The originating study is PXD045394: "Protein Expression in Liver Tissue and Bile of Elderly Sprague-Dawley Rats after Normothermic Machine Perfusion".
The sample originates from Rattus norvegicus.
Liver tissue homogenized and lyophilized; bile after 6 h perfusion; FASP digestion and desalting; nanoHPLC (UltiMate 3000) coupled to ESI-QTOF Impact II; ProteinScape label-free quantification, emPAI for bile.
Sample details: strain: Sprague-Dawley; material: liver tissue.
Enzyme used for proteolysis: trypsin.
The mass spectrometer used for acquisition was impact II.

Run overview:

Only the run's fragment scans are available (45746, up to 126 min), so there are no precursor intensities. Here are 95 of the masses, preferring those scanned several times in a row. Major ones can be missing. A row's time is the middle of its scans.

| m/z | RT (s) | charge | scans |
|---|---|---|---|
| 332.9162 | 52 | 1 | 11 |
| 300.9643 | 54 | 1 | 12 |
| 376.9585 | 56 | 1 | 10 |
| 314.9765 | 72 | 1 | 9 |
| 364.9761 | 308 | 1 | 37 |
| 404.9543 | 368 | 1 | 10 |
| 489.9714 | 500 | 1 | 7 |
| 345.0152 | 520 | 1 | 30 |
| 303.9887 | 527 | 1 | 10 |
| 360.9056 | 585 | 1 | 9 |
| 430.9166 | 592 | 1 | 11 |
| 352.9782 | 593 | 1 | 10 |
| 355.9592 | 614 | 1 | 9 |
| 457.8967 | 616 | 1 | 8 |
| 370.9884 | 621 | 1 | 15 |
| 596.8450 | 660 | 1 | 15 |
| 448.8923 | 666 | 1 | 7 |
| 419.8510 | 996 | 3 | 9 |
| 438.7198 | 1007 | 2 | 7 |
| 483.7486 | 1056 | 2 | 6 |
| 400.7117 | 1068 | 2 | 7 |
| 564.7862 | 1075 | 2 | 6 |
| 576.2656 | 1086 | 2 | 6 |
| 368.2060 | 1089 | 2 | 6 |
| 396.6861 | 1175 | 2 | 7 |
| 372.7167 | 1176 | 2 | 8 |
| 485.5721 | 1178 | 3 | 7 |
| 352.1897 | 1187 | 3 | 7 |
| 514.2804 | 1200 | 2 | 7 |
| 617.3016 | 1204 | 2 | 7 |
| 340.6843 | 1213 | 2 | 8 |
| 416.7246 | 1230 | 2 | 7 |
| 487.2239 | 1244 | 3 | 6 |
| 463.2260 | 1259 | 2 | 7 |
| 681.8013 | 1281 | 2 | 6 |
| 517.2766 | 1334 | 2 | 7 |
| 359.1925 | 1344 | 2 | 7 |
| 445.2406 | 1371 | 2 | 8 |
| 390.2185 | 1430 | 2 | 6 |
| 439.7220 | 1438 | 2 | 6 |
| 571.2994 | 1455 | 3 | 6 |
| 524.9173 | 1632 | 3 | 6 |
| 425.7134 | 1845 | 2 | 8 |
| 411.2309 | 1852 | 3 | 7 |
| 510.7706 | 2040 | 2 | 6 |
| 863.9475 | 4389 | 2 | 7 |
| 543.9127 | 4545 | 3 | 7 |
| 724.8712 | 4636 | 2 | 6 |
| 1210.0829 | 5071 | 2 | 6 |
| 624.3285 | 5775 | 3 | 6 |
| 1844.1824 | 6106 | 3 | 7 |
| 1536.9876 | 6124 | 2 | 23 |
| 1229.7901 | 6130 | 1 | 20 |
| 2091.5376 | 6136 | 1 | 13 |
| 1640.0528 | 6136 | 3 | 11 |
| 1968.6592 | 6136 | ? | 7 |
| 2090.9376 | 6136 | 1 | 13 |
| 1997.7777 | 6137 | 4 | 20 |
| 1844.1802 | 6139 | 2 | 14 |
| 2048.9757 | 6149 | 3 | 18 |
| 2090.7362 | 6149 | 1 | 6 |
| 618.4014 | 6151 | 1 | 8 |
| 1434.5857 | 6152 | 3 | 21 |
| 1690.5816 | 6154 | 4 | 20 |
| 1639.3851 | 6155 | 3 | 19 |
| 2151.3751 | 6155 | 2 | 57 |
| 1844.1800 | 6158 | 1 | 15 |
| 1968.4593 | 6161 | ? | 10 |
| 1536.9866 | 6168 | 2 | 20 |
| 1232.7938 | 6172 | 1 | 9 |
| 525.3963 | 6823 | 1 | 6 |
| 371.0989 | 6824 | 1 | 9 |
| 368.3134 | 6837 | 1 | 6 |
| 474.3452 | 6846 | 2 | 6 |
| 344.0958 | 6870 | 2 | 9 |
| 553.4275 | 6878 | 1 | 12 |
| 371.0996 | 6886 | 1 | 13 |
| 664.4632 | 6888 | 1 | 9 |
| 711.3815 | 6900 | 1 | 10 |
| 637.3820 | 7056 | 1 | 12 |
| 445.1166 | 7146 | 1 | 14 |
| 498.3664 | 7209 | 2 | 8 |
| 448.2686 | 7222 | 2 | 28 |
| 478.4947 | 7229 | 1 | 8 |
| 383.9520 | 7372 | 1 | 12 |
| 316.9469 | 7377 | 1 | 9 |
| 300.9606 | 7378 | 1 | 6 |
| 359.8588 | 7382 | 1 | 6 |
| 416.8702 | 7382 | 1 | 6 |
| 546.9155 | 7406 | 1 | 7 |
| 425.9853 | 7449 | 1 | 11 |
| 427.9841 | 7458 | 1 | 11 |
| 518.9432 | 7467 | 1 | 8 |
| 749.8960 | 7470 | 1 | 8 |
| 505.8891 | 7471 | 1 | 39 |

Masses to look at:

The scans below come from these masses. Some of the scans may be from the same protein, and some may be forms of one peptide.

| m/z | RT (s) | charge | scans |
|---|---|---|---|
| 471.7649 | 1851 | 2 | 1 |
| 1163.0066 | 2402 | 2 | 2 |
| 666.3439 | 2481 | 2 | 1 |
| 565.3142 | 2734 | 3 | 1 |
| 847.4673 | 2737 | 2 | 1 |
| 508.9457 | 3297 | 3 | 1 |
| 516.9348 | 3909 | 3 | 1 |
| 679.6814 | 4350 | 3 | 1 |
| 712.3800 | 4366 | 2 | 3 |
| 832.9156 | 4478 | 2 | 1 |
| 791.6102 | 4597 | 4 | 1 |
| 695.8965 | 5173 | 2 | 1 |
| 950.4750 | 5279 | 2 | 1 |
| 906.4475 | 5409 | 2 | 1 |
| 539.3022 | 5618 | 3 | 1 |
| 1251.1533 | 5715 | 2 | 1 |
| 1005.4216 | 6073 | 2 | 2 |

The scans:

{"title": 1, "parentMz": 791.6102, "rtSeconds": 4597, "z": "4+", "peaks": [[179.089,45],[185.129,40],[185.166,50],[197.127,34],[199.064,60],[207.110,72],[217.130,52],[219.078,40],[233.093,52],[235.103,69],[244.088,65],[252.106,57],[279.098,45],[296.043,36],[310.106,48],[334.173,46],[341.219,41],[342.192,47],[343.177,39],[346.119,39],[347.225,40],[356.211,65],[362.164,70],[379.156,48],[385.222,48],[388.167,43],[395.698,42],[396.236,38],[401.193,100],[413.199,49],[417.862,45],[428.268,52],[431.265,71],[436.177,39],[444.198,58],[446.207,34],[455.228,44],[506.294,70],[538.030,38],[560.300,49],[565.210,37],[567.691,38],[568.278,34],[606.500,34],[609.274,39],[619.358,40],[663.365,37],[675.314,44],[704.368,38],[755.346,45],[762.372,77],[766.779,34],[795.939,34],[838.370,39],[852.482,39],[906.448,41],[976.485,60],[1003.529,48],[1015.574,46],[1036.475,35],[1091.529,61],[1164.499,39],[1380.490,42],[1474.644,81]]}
Likeliest peptide: SMMQSLSQNPDLAAQMQNPDTLSAMSNPR - weak
Source protein: a variant or close relative of Ubiquilin-1 (Ubqln1, Q9JJP9), if the peptide is right
Identified fragments: 1474.644 (b14) | 1091.529 (y10) | 976.485 (y9) | 455.228 (y4-H2O) | 675.314 (y6) | 219.078 (b2) | 565.210 (b5)

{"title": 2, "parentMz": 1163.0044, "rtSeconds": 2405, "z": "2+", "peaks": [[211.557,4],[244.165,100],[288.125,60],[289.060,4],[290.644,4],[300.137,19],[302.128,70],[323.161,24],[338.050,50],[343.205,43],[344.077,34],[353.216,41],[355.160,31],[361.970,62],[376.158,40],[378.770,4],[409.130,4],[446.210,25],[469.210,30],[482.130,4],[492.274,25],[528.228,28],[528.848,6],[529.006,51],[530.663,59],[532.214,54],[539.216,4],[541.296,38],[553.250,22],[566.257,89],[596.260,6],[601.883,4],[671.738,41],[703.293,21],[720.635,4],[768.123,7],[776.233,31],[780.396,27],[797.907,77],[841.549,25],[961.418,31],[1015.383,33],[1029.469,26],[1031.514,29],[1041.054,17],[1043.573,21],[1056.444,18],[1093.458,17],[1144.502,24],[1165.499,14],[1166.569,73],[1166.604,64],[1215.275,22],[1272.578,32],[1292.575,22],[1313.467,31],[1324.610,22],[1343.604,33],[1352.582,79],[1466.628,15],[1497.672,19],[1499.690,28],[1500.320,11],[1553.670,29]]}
Likeliest peptide: [Acetyl]-AESAESGGPPGAQDSAADSGPAEPK - strong
Source protein: Ubiquilin-1 (Ubqln1, Q9JJP9)
Identified fragments: 244.165 (y2) | 541.296 (y5) | 1343.604 (y14) | 1272.578 (y13) | 1029.469 (y11) | 1144.502 (y12) | 1497.672 (y16)

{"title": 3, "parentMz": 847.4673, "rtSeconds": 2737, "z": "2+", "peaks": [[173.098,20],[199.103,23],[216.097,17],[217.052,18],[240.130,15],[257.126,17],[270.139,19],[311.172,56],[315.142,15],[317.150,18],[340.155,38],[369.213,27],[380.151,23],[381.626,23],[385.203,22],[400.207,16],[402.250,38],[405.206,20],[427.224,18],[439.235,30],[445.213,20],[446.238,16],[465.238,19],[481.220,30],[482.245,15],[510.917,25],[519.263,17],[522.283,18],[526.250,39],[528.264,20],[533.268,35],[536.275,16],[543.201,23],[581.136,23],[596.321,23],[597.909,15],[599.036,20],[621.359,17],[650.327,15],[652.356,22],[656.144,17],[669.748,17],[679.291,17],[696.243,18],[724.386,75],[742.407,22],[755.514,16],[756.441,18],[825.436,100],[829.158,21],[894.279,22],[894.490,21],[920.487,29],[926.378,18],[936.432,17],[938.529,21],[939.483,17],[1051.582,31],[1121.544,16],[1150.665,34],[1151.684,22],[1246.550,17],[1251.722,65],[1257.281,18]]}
Likeliest peptide: SVAGQTVLITGAGHGIGR - strong
Source protein: 17-beta-hydroxysteroid dehydrogenase 13 (Hsd17b13, Q5M875)
Identified fragments: 825.436 (y9) | 724.386 (y8) | 1251.722 (y13) | 402.250 (y4) | 1150.665 (y12) | 1051.582 (y11) | 596.321 (y6) | 938.529 (y10) | 522.283 (y5-NH3) | 257.126 (AGQ internal) | 240.130 (b3-H2O) | 650.327 (y7-NH3)

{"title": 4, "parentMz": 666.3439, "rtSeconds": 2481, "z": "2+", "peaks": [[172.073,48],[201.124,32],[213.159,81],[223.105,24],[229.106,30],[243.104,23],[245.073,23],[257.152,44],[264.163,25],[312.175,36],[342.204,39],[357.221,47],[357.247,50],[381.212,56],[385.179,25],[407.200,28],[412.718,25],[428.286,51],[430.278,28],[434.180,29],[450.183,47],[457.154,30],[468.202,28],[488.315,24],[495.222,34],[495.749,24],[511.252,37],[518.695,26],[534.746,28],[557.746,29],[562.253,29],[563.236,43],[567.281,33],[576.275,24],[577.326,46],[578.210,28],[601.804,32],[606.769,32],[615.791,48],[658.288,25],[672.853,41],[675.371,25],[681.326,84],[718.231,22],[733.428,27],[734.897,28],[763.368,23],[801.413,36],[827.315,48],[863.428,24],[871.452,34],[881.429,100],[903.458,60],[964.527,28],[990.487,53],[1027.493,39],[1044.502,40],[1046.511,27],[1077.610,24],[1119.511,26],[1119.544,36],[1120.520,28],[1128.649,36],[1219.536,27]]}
Likeliest peptide: LVESTNEMAPLK - moderate
Source protein: UDP-glucose:glycoprotein glucosyltransferase 1 (Uggt1, Q9JLA3), if the peptide is right
Identified fragments: 213.159 (b2) | 903.458 (y8) | 990.487 (y9) | 428.286 (y4) | 357.247 (y3) | 342.204 (b3) | 1119.544 (y10) | 495.749 (y9²⁺)

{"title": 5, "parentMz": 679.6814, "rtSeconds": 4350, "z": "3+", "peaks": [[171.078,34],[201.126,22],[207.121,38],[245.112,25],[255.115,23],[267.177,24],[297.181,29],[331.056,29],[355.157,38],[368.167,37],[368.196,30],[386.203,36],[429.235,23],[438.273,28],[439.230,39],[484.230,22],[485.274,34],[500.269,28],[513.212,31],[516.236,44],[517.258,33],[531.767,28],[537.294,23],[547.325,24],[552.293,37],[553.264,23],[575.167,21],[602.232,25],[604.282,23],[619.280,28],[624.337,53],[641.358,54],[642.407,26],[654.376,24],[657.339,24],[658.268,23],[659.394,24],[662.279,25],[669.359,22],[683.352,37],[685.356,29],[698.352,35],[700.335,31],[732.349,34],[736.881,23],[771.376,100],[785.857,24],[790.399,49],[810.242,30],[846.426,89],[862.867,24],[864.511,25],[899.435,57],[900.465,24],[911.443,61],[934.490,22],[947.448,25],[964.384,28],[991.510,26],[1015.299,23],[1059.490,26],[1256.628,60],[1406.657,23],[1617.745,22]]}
Likeliest peptide: ANSLVGVQQQLQAFNTYR - strong
Source protein: Spectrin beta chain (Sptbn1, A6JQC5)
Identified fragments: 771.376 (y6) | 899.435 (y7) | 641.358 (b7) | 624.337 (b7-NH3) | 439.230 (y3) | 386.203 (b4) | 485.274 (b5) | 700.335 (y5) | 368.196 (b4-H2O) | 553.264 (y4)

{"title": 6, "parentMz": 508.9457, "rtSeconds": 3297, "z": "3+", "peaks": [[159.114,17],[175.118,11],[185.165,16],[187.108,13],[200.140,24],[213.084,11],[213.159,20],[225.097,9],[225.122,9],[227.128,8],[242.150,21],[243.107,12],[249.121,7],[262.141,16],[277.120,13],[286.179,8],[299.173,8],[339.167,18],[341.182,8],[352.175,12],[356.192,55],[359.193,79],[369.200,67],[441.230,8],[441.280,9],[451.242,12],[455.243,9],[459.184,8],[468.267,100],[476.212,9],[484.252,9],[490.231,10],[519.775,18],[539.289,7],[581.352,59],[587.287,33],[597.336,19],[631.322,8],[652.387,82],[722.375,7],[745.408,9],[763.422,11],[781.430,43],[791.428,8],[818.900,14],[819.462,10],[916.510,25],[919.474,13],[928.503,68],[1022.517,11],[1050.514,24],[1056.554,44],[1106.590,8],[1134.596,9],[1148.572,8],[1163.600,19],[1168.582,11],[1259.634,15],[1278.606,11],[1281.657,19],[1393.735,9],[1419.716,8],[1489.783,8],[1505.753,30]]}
Likeliest peptide: IQNIQFEAIVGHR - very strong
Source protein: 17-beta-hydroxysteroid dehydrogenase 13 (Hsd17b13, Q5M875)
Identified fragments: 468.267 (y4) | 652.387 (y6) | 928.503 (y8) | 369.200 (y3) | 581.352 (y5) | 356.192 (b3) | 1056.554 (y9) | 781.430 (y7) | 242.150 (b2) | 213.159 (IV internal) | 597.336 (b5) | 519.775 (y9-H2O²⁺) | 339.167 (b3-NH3) | 185.165 (IV-CO internal) | 277.120 (FE internal) | 451.242 (y4-NH3) | 243.107 (QN internal) | 352.175 (y3-NH3) | 175.118 (y1) | 763.422 (y7-H2O) | 225.122 (b2-NH3) | 484.252 (QNIQ internal) | 476.212 (QFEA internal) | 1393.735 (y12-H2O) | 249.121 (FE-CO internal)
Apparently also in the isolation window: SVVLMSHLGRPDGVPMPDK [z=4] - 187.108 (b2) | 262.141 (y2) | 359.193 (y3) | 490.231 (y4) | 587.287 (y5) | 1168.582 (y11) | 1281.657 (y12) | 1505.753 (y14)

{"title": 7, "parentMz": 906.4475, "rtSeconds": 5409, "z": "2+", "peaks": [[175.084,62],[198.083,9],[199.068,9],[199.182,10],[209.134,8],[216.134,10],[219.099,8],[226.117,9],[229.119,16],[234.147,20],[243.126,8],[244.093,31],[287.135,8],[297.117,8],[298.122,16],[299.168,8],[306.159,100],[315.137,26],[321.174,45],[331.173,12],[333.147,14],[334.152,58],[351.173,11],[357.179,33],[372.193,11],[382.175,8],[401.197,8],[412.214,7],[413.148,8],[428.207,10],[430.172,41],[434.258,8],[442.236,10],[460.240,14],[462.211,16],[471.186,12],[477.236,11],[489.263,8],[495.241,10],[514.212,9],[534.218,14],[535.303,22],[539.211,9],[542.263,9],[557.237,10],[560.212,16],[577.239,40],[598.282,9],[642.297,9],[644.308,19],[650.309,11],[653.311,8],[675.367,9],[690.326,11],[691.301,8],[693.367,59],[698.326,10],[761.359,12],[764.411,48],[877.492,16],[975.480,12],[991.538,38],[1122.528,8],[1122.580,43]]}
Likeliest peptide: FWQDLMNIAGTTLSSK - very strong
Source protein: T-complex protein 1 subunit beta (Cct2, Q5XIM9)
Identified fragments: 306.159 (a2) | 693.367 (y7) | 334.152 (b2) | 764.411 (y8) | 321.174 (y3) | 1122.580 (y11) | 430.172 (WQD internal) | 577.239 (b4) | 991.538 (y10) | 244.093 (QD internal) | 535.303 (y5) | 234.147 (y2) | 229.119 (DL internal) | 462.211 (b3) | 877.492 (y9) | 560.212 (b4-NH3) | 690.326 (b5) | 216.134 (y2-H2O) | 675.367 (y7-H2O) | 299.168 (NIA internal) | 434.258 (y4)

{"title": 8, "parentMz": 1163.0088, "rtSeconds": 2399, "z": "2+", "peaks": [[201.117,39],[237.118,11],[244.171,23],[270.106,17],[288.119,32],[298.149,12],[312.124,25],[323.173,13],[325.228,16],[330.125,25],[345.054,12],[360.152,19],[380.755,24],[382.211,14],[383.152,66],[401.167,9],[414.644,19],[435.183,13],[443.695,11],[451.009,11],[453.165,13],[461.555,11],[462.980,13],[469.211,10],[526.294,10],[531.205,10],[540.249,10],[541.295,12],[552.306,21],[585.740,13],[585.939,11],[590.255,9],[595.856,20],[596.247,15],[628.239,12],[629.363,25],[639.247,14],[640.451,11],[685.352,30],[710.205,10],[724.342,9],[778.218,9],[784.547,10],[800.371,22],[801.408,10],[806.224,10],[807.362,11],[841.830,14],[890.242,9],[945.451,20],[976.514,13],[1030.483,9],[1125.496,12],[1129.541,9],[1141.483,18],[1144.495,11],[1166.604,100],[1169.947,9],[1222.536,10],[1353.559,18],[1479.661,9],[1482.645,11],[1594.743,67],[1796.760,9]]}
Likeliest peptide: [Acetyl]-AESAESGGPPGAQDSAADSGPAEPK - strong
Source protein: Ubiquilin-1 (Ubqln1, Q9JJP9)
Identified fragments: 1594.743 (y17) | 383.152 (b4-H2O) | 288.119 (ESA internal) | 685.352 (y7) | 312.124 (b3-H2O) | 330.125 (b3) | 800.371 (y8) | 270.106 (ESA-H2O internal) | 541.295 (y5) | 1144.495 (y12) | 401.167 (b4) | 1479.661 (y16-H2O)

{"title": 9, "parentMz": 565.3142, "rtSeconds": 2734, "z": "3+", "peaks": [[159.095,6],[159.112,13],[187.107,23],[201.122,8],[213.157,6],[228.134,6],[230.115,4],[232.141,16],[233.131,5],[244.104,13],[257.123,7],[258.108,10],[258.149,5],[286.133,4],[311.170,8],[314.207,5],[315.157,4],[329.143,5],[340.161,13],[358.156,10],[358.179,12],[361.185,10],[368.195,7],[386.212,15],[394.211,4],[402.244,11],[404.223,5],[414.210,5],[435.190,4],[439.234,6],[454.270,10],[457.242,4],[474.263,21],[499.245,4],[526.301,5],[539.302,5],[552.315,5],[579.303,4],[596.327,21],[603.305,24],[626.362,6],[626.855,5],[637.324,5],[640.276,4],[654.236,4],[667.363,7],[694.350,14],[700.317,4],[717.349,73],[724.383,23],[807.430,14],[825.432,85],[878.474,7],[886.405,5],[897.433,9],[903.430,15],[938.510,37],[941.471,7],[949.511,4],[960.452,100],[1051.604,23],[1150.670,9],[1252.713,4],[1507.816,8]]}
Same neutral mass as scan 3, at another charge and at about the same time. Shared peaks include that scan's y4, y6, y8, y9, y10, y11 and y12.
Likeliest peptide: SVAGQTVLITGAGHGIGR - very strong
Source protein: 17-beta-hydroxysteroid dehydrogenase 13 (Hsd17b13, Q5M875)
Identified fragments: 825.432 (y9) | 938.510 (y10) | 1051.604 (y11) | 187.107 (b2) | 724.383 (y8) | 596.327 (y6) | 232.141 (y2) | 807.430 (y9-H2O) | 159.112 (a2) | 402.244 (y4) | 1150.670 (y12) | 1507.816 (y16) | 667.363 (y7) | 257.123 (AGQ internal) | 626.362 (y13²⁺) | 258.149 (b3) | 539.302 (y5) | 526.301 (y11²⁺) | 314.207 (TVL internal) | 579.303 (y6-NH3) | 230.115 (TGA internal)
Apparently also in the isolation window: AVGWNELEGR [z=2] - 228.134 (b3) | 361.185 (y3) | 414.210 (b4) | 474.263 (y4) | 603.305 (y5) | 717.349 (y6) | 903.430 (y7) | 960.452 (y8)

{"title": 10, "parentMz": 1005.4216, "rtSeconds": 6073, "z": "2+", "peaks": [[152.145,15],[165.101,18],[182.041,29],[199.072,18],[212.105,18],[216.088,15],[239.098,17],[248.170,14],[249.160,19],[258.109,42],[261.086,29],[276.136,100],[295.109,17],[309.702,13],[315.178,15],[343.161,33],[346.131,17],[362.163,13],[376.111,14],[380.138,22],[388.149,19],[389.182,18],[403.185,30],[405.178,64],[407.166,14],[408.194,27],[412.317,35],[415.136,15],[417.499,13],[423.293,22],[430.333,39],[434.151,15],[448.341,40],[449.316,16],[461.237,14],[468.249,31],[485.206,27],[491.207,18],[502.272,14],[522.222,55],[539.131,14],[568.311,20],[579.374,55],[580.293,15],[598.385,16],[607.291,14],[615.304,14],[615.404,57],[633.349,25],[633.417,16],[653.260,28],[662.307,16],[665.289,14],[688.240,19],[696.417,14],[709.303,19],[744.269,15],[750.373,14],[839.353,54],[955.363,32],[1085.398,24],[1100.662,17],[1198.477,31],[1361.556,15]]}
Likeliest peptide: FQEMLYIMDWMDEMK - very strong
Source protein: Spectrin beta chain (Sptbn1, A6JQC5)
Identified fragments: 276.136 (b2) | 405.178 (b3) | 522.222 (y4) | 839.353 (y6) | 1198.477 (y9) | 653.260 (y5) | 408.194 (MLY internal) | 1085.398 (y8) | 388.149 (b3-NH3) | 389.182 (y3-H2O) | 1361.556 (y10)

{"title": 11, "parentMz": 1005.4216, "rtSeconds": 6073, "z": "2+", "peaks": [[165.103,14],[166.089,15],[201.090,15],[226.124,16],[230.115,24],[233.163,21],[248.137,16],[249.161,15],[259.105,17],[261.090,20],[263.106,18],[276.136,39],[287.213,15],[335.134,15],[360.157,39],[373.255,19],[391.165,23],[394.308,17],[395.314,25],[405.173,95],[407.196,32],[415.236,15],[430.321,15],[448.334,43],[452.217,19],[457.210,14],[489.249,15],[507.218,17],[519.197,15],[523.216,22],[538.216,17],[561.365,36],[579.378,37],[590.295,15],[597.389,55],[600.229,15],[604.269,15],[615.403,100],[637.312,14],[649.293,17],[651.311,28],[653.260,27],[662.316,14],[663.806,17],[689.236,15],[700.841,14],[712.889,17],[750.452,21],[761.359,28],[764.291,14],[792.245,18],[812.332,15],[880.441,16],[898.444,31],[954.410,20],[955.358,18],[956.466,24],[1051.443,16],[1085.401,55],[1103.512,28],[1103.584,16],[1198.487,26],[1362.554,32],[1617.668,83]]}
The same precursor as scan 10 and at about the same time. Recurring here: scan 10's b2, b3, y5, y8 and y9.
Likeliest peptide: FQEMLYIMDWMDEMK - very strong
Source protein: Spectrin beta chain (Sptbn1, A6JQC5)
Identified fragments: 405.173 (b3) | 1085.401 (y8) | 276.136 (b2) | 360.157 (IMD internal) | 407.196 (y3) | 653.260 (y5) | 1198.487 (y9) | 523.216 (YIMD internal) | 259.105 (b2-NH3) | 649.293 (b5) | 248.137 (a2) | 519.197 (b4-NH3)

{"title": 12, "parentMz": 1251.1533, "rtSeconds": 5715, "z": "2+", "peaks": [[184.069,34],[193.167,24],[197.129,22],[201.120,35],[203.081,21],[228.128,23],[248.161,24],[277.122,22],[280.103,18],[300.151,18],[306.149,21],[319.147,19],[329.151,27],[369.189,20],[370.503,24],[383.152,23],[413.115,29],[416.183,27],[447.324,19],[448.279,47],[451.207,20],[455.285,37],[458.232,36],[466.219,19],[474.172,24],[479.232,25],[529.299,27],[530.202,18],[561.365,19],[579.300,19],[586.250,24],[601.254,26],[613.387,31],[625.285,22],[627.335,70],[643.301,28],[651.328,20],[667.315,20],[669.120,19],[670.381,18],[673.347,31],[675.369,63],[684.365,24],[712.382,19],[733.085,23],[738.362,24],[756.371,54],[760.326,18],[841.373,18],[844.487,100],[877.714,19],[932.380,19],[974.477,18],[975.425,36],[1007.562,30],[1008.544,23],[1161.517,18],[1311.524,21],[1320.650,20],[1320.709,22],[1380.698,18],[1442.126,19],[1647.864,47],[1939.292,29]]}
Likeliest peptide: EVGDIEIVVNNAGAIYPADLLSTK - strong
Source protein: 17-beta-hydroxysteroid dehydrogenase 13 (Hsd17b13, Q5M875)
Identified fragments: 844.487 (y8) | 756.371 (b7) | 448.279 (y4) | 201.120 (a2) | 1007.562 (y9) | 643.301 (b6) | 248.161 (y2) | 738.362 (b7-H2O) | 383.152 (b4-H2O) | 625.285 (b6-H2O) | 561.365 (y5)

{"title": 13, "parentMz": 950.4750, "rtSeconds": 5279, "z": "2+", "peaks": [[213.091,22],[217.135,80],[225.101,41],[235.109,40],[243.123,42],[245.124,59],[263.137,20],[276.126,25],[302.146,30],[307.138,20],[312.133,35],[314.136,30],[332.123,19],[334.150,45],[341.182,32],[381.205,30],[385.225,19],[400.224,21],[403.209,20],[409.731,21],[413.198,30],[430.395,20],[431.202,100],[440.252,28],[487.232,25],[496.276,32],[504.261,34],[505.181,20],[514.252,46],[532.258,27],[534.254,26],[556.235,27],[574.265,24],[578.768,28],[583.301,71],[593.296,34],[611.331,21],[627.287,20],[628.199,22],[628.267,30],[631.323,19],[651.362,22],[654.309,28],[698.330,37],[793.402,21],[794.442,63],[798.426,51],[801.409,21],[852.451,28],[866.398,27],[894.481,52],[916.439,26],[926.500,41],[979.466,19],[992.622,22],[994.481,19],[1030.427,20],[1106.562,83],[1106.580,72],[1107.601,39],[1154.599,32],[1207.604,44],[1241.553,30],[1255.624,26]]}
Likeliest peptide: VYPFWTPDTPLSSYVK - strong
Source protein: Tetratricopeptide repeat protein 38 (Ttc38, D4ACL2)
Identified fragments: 1106.580 (y10) | 583.301 (y5) | 245.124 (b2-H2O) | 894.481 (y8) | 1207.604 (y11) | 496.276 (y4) | 263.137 (b2)

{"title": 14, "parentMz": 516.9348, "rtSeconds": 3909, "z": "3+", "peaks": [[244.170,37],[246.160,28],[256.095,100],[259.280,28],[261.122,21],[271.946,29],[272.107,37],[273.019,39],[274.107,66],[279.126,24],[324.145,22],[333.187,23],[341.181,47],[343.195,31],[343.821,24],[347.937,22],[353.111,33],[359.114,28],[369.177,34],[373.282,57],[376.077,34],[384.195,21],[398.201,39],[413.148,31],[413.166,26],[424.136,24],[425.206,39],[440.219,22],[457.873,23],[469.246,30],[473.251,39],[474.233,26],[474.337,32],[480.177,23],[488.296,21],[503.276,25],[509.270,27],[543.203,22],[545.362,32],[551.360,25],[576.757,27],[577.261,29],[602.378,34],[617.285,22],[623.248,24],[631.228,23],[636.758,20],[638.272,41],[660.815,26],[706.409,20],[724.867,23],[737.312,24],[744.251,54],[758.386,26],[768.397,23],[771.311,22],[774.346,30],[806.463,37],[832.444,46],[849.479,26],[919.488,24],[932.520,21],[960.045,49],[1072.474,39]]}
Likeliest peptide: DASLMVTNDGATILK - strong
Source protein: T-complex protein 1 subunit beta (Cct2, Q5XIM9)
Identified fragments: 256.095 (b3-H2O) | 274.107 (b3) | 373.282 (y3) | 369.177 (b4-H2O) | 602.378 (y6) | 474.337 (y4) | 545.362 (y5) | 617.285 (b6) | 932.520 (y9)

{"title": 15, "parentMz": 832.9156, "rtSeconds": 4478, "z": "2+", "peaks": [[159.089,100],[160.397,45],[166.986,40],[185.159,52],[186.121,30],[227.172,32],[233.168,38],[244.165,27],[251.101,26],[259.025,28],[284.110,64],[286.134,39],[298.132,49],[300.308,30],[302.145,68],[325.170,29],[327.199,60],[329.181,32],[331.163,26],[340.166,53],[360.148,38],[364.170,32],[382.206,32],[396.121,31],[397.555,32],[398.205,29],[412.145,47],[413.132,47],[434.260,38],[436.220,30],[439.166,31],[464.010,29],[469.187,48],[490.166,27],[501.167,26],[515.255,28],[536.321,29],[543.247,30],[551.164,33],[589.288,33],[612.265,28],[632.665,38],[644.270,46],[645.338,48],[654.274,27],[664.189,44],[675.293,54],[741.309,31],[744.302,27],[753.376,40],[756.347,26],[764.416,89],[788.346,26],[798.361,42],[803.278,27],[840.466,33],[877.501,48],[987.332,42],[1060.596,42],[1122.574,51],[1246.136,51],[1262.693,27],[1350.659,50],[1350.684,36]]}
Likeliest peptide: WQDLMNIAGTTLSSK - weak
Source protein: T-complex protein 1 subunit beta (Cct2, Q5XIM9), if the peptide is right
Identified fragments: 159.089 (imm W) | 764.416 (y8) | 1122.574 (y11) | 877.501 (y9) | 434.260 (y4) | 1350.684 (y13) | 543.247 (b4) | 788.346 (b6)

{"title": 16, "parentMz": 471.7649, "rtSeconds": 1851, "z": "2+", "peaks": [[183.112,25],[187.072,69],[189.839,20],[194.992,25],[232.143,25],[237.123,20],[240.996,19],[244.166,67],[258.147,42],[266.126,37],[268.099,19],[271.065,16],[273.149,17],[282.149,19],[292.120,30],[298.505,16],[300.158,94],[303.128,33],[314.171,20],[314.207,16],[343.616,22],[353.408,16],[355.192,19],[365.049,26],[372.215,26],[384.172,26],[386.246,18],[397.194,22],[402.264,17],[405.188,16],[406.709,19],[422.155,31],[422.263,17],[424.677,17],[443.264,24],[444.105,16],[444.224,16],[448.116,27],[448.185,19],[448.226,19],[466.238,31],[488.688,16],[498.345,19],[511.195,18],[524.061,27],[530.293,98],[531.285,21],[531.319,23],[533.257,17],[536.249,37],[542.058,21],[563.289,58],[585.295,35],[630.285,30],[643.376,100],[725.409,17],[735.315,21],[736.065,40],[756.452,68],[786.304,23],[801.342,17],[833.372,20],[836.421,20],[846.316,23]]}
Likeliest peptide: DALLSAQPK - very strong
Source protein: UDP-glucose:glycoprotein glucosyltransferase 1 (Uggt1, Q9JLA3)
Identified fragments: 643.376 (y6) | 530.293 (y5) | 300.158 (b3) | 187.072 (b2) | 756.452 (y7) | 244.166 (y2) | 443.264 (y4) | 282.149 (b3-H2O) | 355.192 (y3-NH3) | 314.207 (LLS internal)

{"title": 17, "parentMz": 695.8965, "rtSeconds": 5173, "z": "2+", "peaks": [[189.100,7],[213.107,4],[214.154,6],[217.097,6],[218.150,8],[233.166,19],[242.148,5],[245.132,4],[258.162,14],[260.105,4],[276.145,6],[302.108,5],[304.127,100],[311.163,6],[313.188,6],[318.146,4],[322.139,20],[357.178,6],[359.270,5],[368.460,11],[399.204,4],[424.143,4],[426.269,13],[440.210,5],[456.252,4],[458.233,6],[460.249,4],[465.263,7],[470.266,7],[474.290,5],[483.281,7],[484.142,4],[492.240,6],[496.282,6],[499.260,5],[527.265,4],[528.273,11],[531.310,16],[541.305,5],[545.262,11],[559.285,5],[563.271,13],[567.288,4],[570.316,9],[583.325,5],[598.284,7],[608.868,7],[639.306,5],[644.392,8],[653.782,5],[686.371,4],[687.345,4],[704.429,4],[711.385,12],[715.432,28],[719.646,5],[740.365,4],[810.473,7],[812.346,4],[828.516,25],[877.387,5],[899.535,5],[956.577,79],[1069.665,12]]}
Likeliest peptide: SSFIGAIAIGDLVK - very strong
Source protein: T-complex protein 1 subunit beta (Cct2, Q5XIM9)
Identified fragments: 304.127 (b3-H2O) | 956.577 (y10) | 715.432 (y7) | 828.516 (y8) | 322.139 (b3) | 531.310 (y5) | 1069.665 (y11) | 545.262 (b6-H2O) | 644.392 (y6) | 608.868 (y12²⁺) | 357.178 (AIGD internal) | 492.240 (b5) | 313.188 (GAIA internal) | 359.270 (y3) | 474.290 (y4) | 242.148 (IGA internal)

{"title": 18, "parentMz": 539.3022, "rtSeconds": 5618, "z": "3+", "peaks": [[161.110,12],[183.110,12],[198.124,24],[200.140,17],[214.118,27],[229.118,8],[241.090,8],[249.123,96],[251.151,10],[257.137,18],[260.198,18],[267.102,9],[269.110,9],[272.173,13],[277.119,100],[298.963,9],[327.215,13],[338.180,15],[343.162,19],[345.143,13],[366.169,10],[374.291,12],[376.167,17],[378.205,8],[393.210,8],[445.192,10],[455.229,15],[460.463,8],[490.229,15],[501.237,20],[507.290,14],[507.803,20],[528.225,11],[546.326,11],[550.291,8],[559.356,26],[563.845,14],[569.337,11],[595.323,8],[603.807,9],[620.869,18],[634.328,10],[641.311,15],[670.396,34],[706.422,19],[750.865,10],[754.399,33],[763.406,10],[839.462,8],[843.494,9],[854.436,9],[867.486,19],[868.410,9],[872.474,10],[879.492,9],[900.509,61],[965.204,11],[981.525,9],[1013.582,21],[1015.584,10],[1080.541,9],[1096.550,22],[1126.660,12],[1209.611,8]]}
Likeliest peptide: FEVNILGHFWIIK - very strong
Source protein: 17-beta-hydroxysteroid dehydrogenase 13 (Hsd17b13, Q5M875)
Identified fragments: 277.119 (b2) | 249.123 (a2) | 900.509 (y7) | 670.396 (y11²⁺) | 214.118 (VN internal) | 559.356 (y4) | 1013.582 (y8) | 706.422 (y5) | 343.162 (EVN internal) | 620.869 (y10²⁺) | 260.198 (y2) | 490.229 (b4) | 507.290 (y8²⁺) | 563.845 (y9²⁺) | 1126.660 (y9) | 843.494 (y6) | 229.118 (EV internal)

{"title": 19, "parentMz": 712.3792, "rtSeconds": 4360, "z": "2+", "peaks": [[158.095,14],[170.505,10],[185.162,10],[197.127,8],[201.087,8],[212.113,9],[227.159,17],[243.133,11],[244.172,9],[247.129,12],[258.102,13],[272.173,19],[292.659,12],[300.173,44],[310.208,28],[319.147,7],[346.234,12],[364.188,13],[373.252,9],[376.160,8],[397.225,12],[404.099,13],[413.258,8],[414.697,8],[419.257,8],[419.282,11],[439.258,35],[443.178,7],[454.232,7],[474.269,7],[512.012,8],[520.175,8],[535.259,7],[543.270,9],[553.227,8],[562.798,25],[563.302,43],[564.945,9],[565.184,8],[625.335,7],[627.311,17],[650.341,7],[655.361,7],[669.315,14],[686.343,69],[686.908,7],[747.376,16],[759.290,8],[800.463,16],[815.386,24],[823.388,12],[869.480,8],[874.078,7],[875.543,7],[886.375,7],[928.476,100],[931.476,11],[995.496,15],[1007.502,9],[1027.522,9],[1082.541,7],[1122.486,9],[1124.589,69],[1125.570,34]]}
Likeliest peptide: LWPVLEPDEVAR - very strong
Source protein: 17-beta-hydroxysteroid dehydrogenase 13 (Hsd17b13, Q5M875)
Identified fragments: 928.476 (y8) | 686.343 (y6) | 1124.589 (y10) | 300.173 (b2) | 562.798 (y10²⁺) | 815.386 (y7) | 272.173 (a2) | 669.315 (y6-NH3) | 158.095 (y1-NH3) | 397.225 (b3) | 243.133 (LE internal) | 1027.522 (y9) | 197.127 (PV internal) | 474.269 (y4)

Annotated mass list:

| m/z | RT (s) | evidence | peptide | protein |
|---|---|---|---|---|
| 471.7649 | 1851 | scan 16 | DALLSAQPK | Uggt1 |
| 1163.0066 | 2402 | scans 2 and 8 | [Acetyl]-AESAESGGPPGAQDSAADSGPAEPK | Ubqln1 |
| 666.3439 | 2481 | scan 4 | LVESTNEMAPLK (uncertain) | Uggt1, if the peptide is right |
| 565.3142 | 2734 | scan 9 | SVAGQTVLITGAGHGIGR | Hsd17b13 |
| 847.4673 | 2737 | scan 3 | SVAGQTVLITGAGHGIGR | Hsd17b13 |
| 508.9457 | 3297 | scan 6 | IQNIQFEAIVGHR | Hsd17b13 |
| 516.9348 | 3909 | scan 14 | DASLMVTNDGATILK | Cct2 |
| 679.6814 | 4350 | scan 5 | ANSLVGVQQQLQAFNTYR | Sptbn1 |
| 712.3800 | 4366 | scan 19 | LWPVLEPDEVAR | Hsd17b13 |
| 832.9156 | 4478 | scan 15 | WQDLMNIAGTTLSSK (only a guess) | Cct2, if the peptide is right |
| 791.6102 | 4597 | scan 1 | SMMQSLSQNPDLAAQMQNPDTLSAMSNPR (uncertain) | a variant or close relative of Ubqln1, if the peptide is right |
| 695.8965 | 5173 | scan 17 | SSFIGAIAIGDLVK | Cct2 |
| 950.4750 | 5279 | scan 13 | VYPFWTPDTPLSSYVK | Ttc38 |
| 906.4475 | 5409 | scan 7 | FWQDLMNIAGTTLSSK | Cct2 |
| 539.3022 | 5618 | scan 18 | FEVNILGHFWIIK | Hsd17b13 |
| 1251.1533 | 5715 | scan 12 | EVGDIEIVVNNAGAIYPADLLSTK | Hsd17b13 |
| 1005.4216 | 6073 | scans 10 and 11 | FQEMLYIMDWMDEMK | Sptbn1 |

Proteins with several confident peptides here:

- Scans 3, 6, 9, 12, 18 and 19: 5 peptides of 17-beta-hydroxysteroid dehydrogenase 13 (Hsd17b13, Q5M875). These scans cover residues 33-50, 110-133, 141-153, 233-244 and 284-296 of its 300 residues.
- Scans 5, 10 and 11: 2 peptides of Spectrin beta chain (Sptbn1, A6JQC5). These scans cover residues 331-348 and 534-548 of its 2363 residues.
- Scans 7, 14 and 17: 3 peptides of T-complex protein 1 subunit beta (Cct2, Q5XIM9). These scans cover residues 27-40, 58-72 and 155-170 of its 535 residues. Scan 15 may belong here too.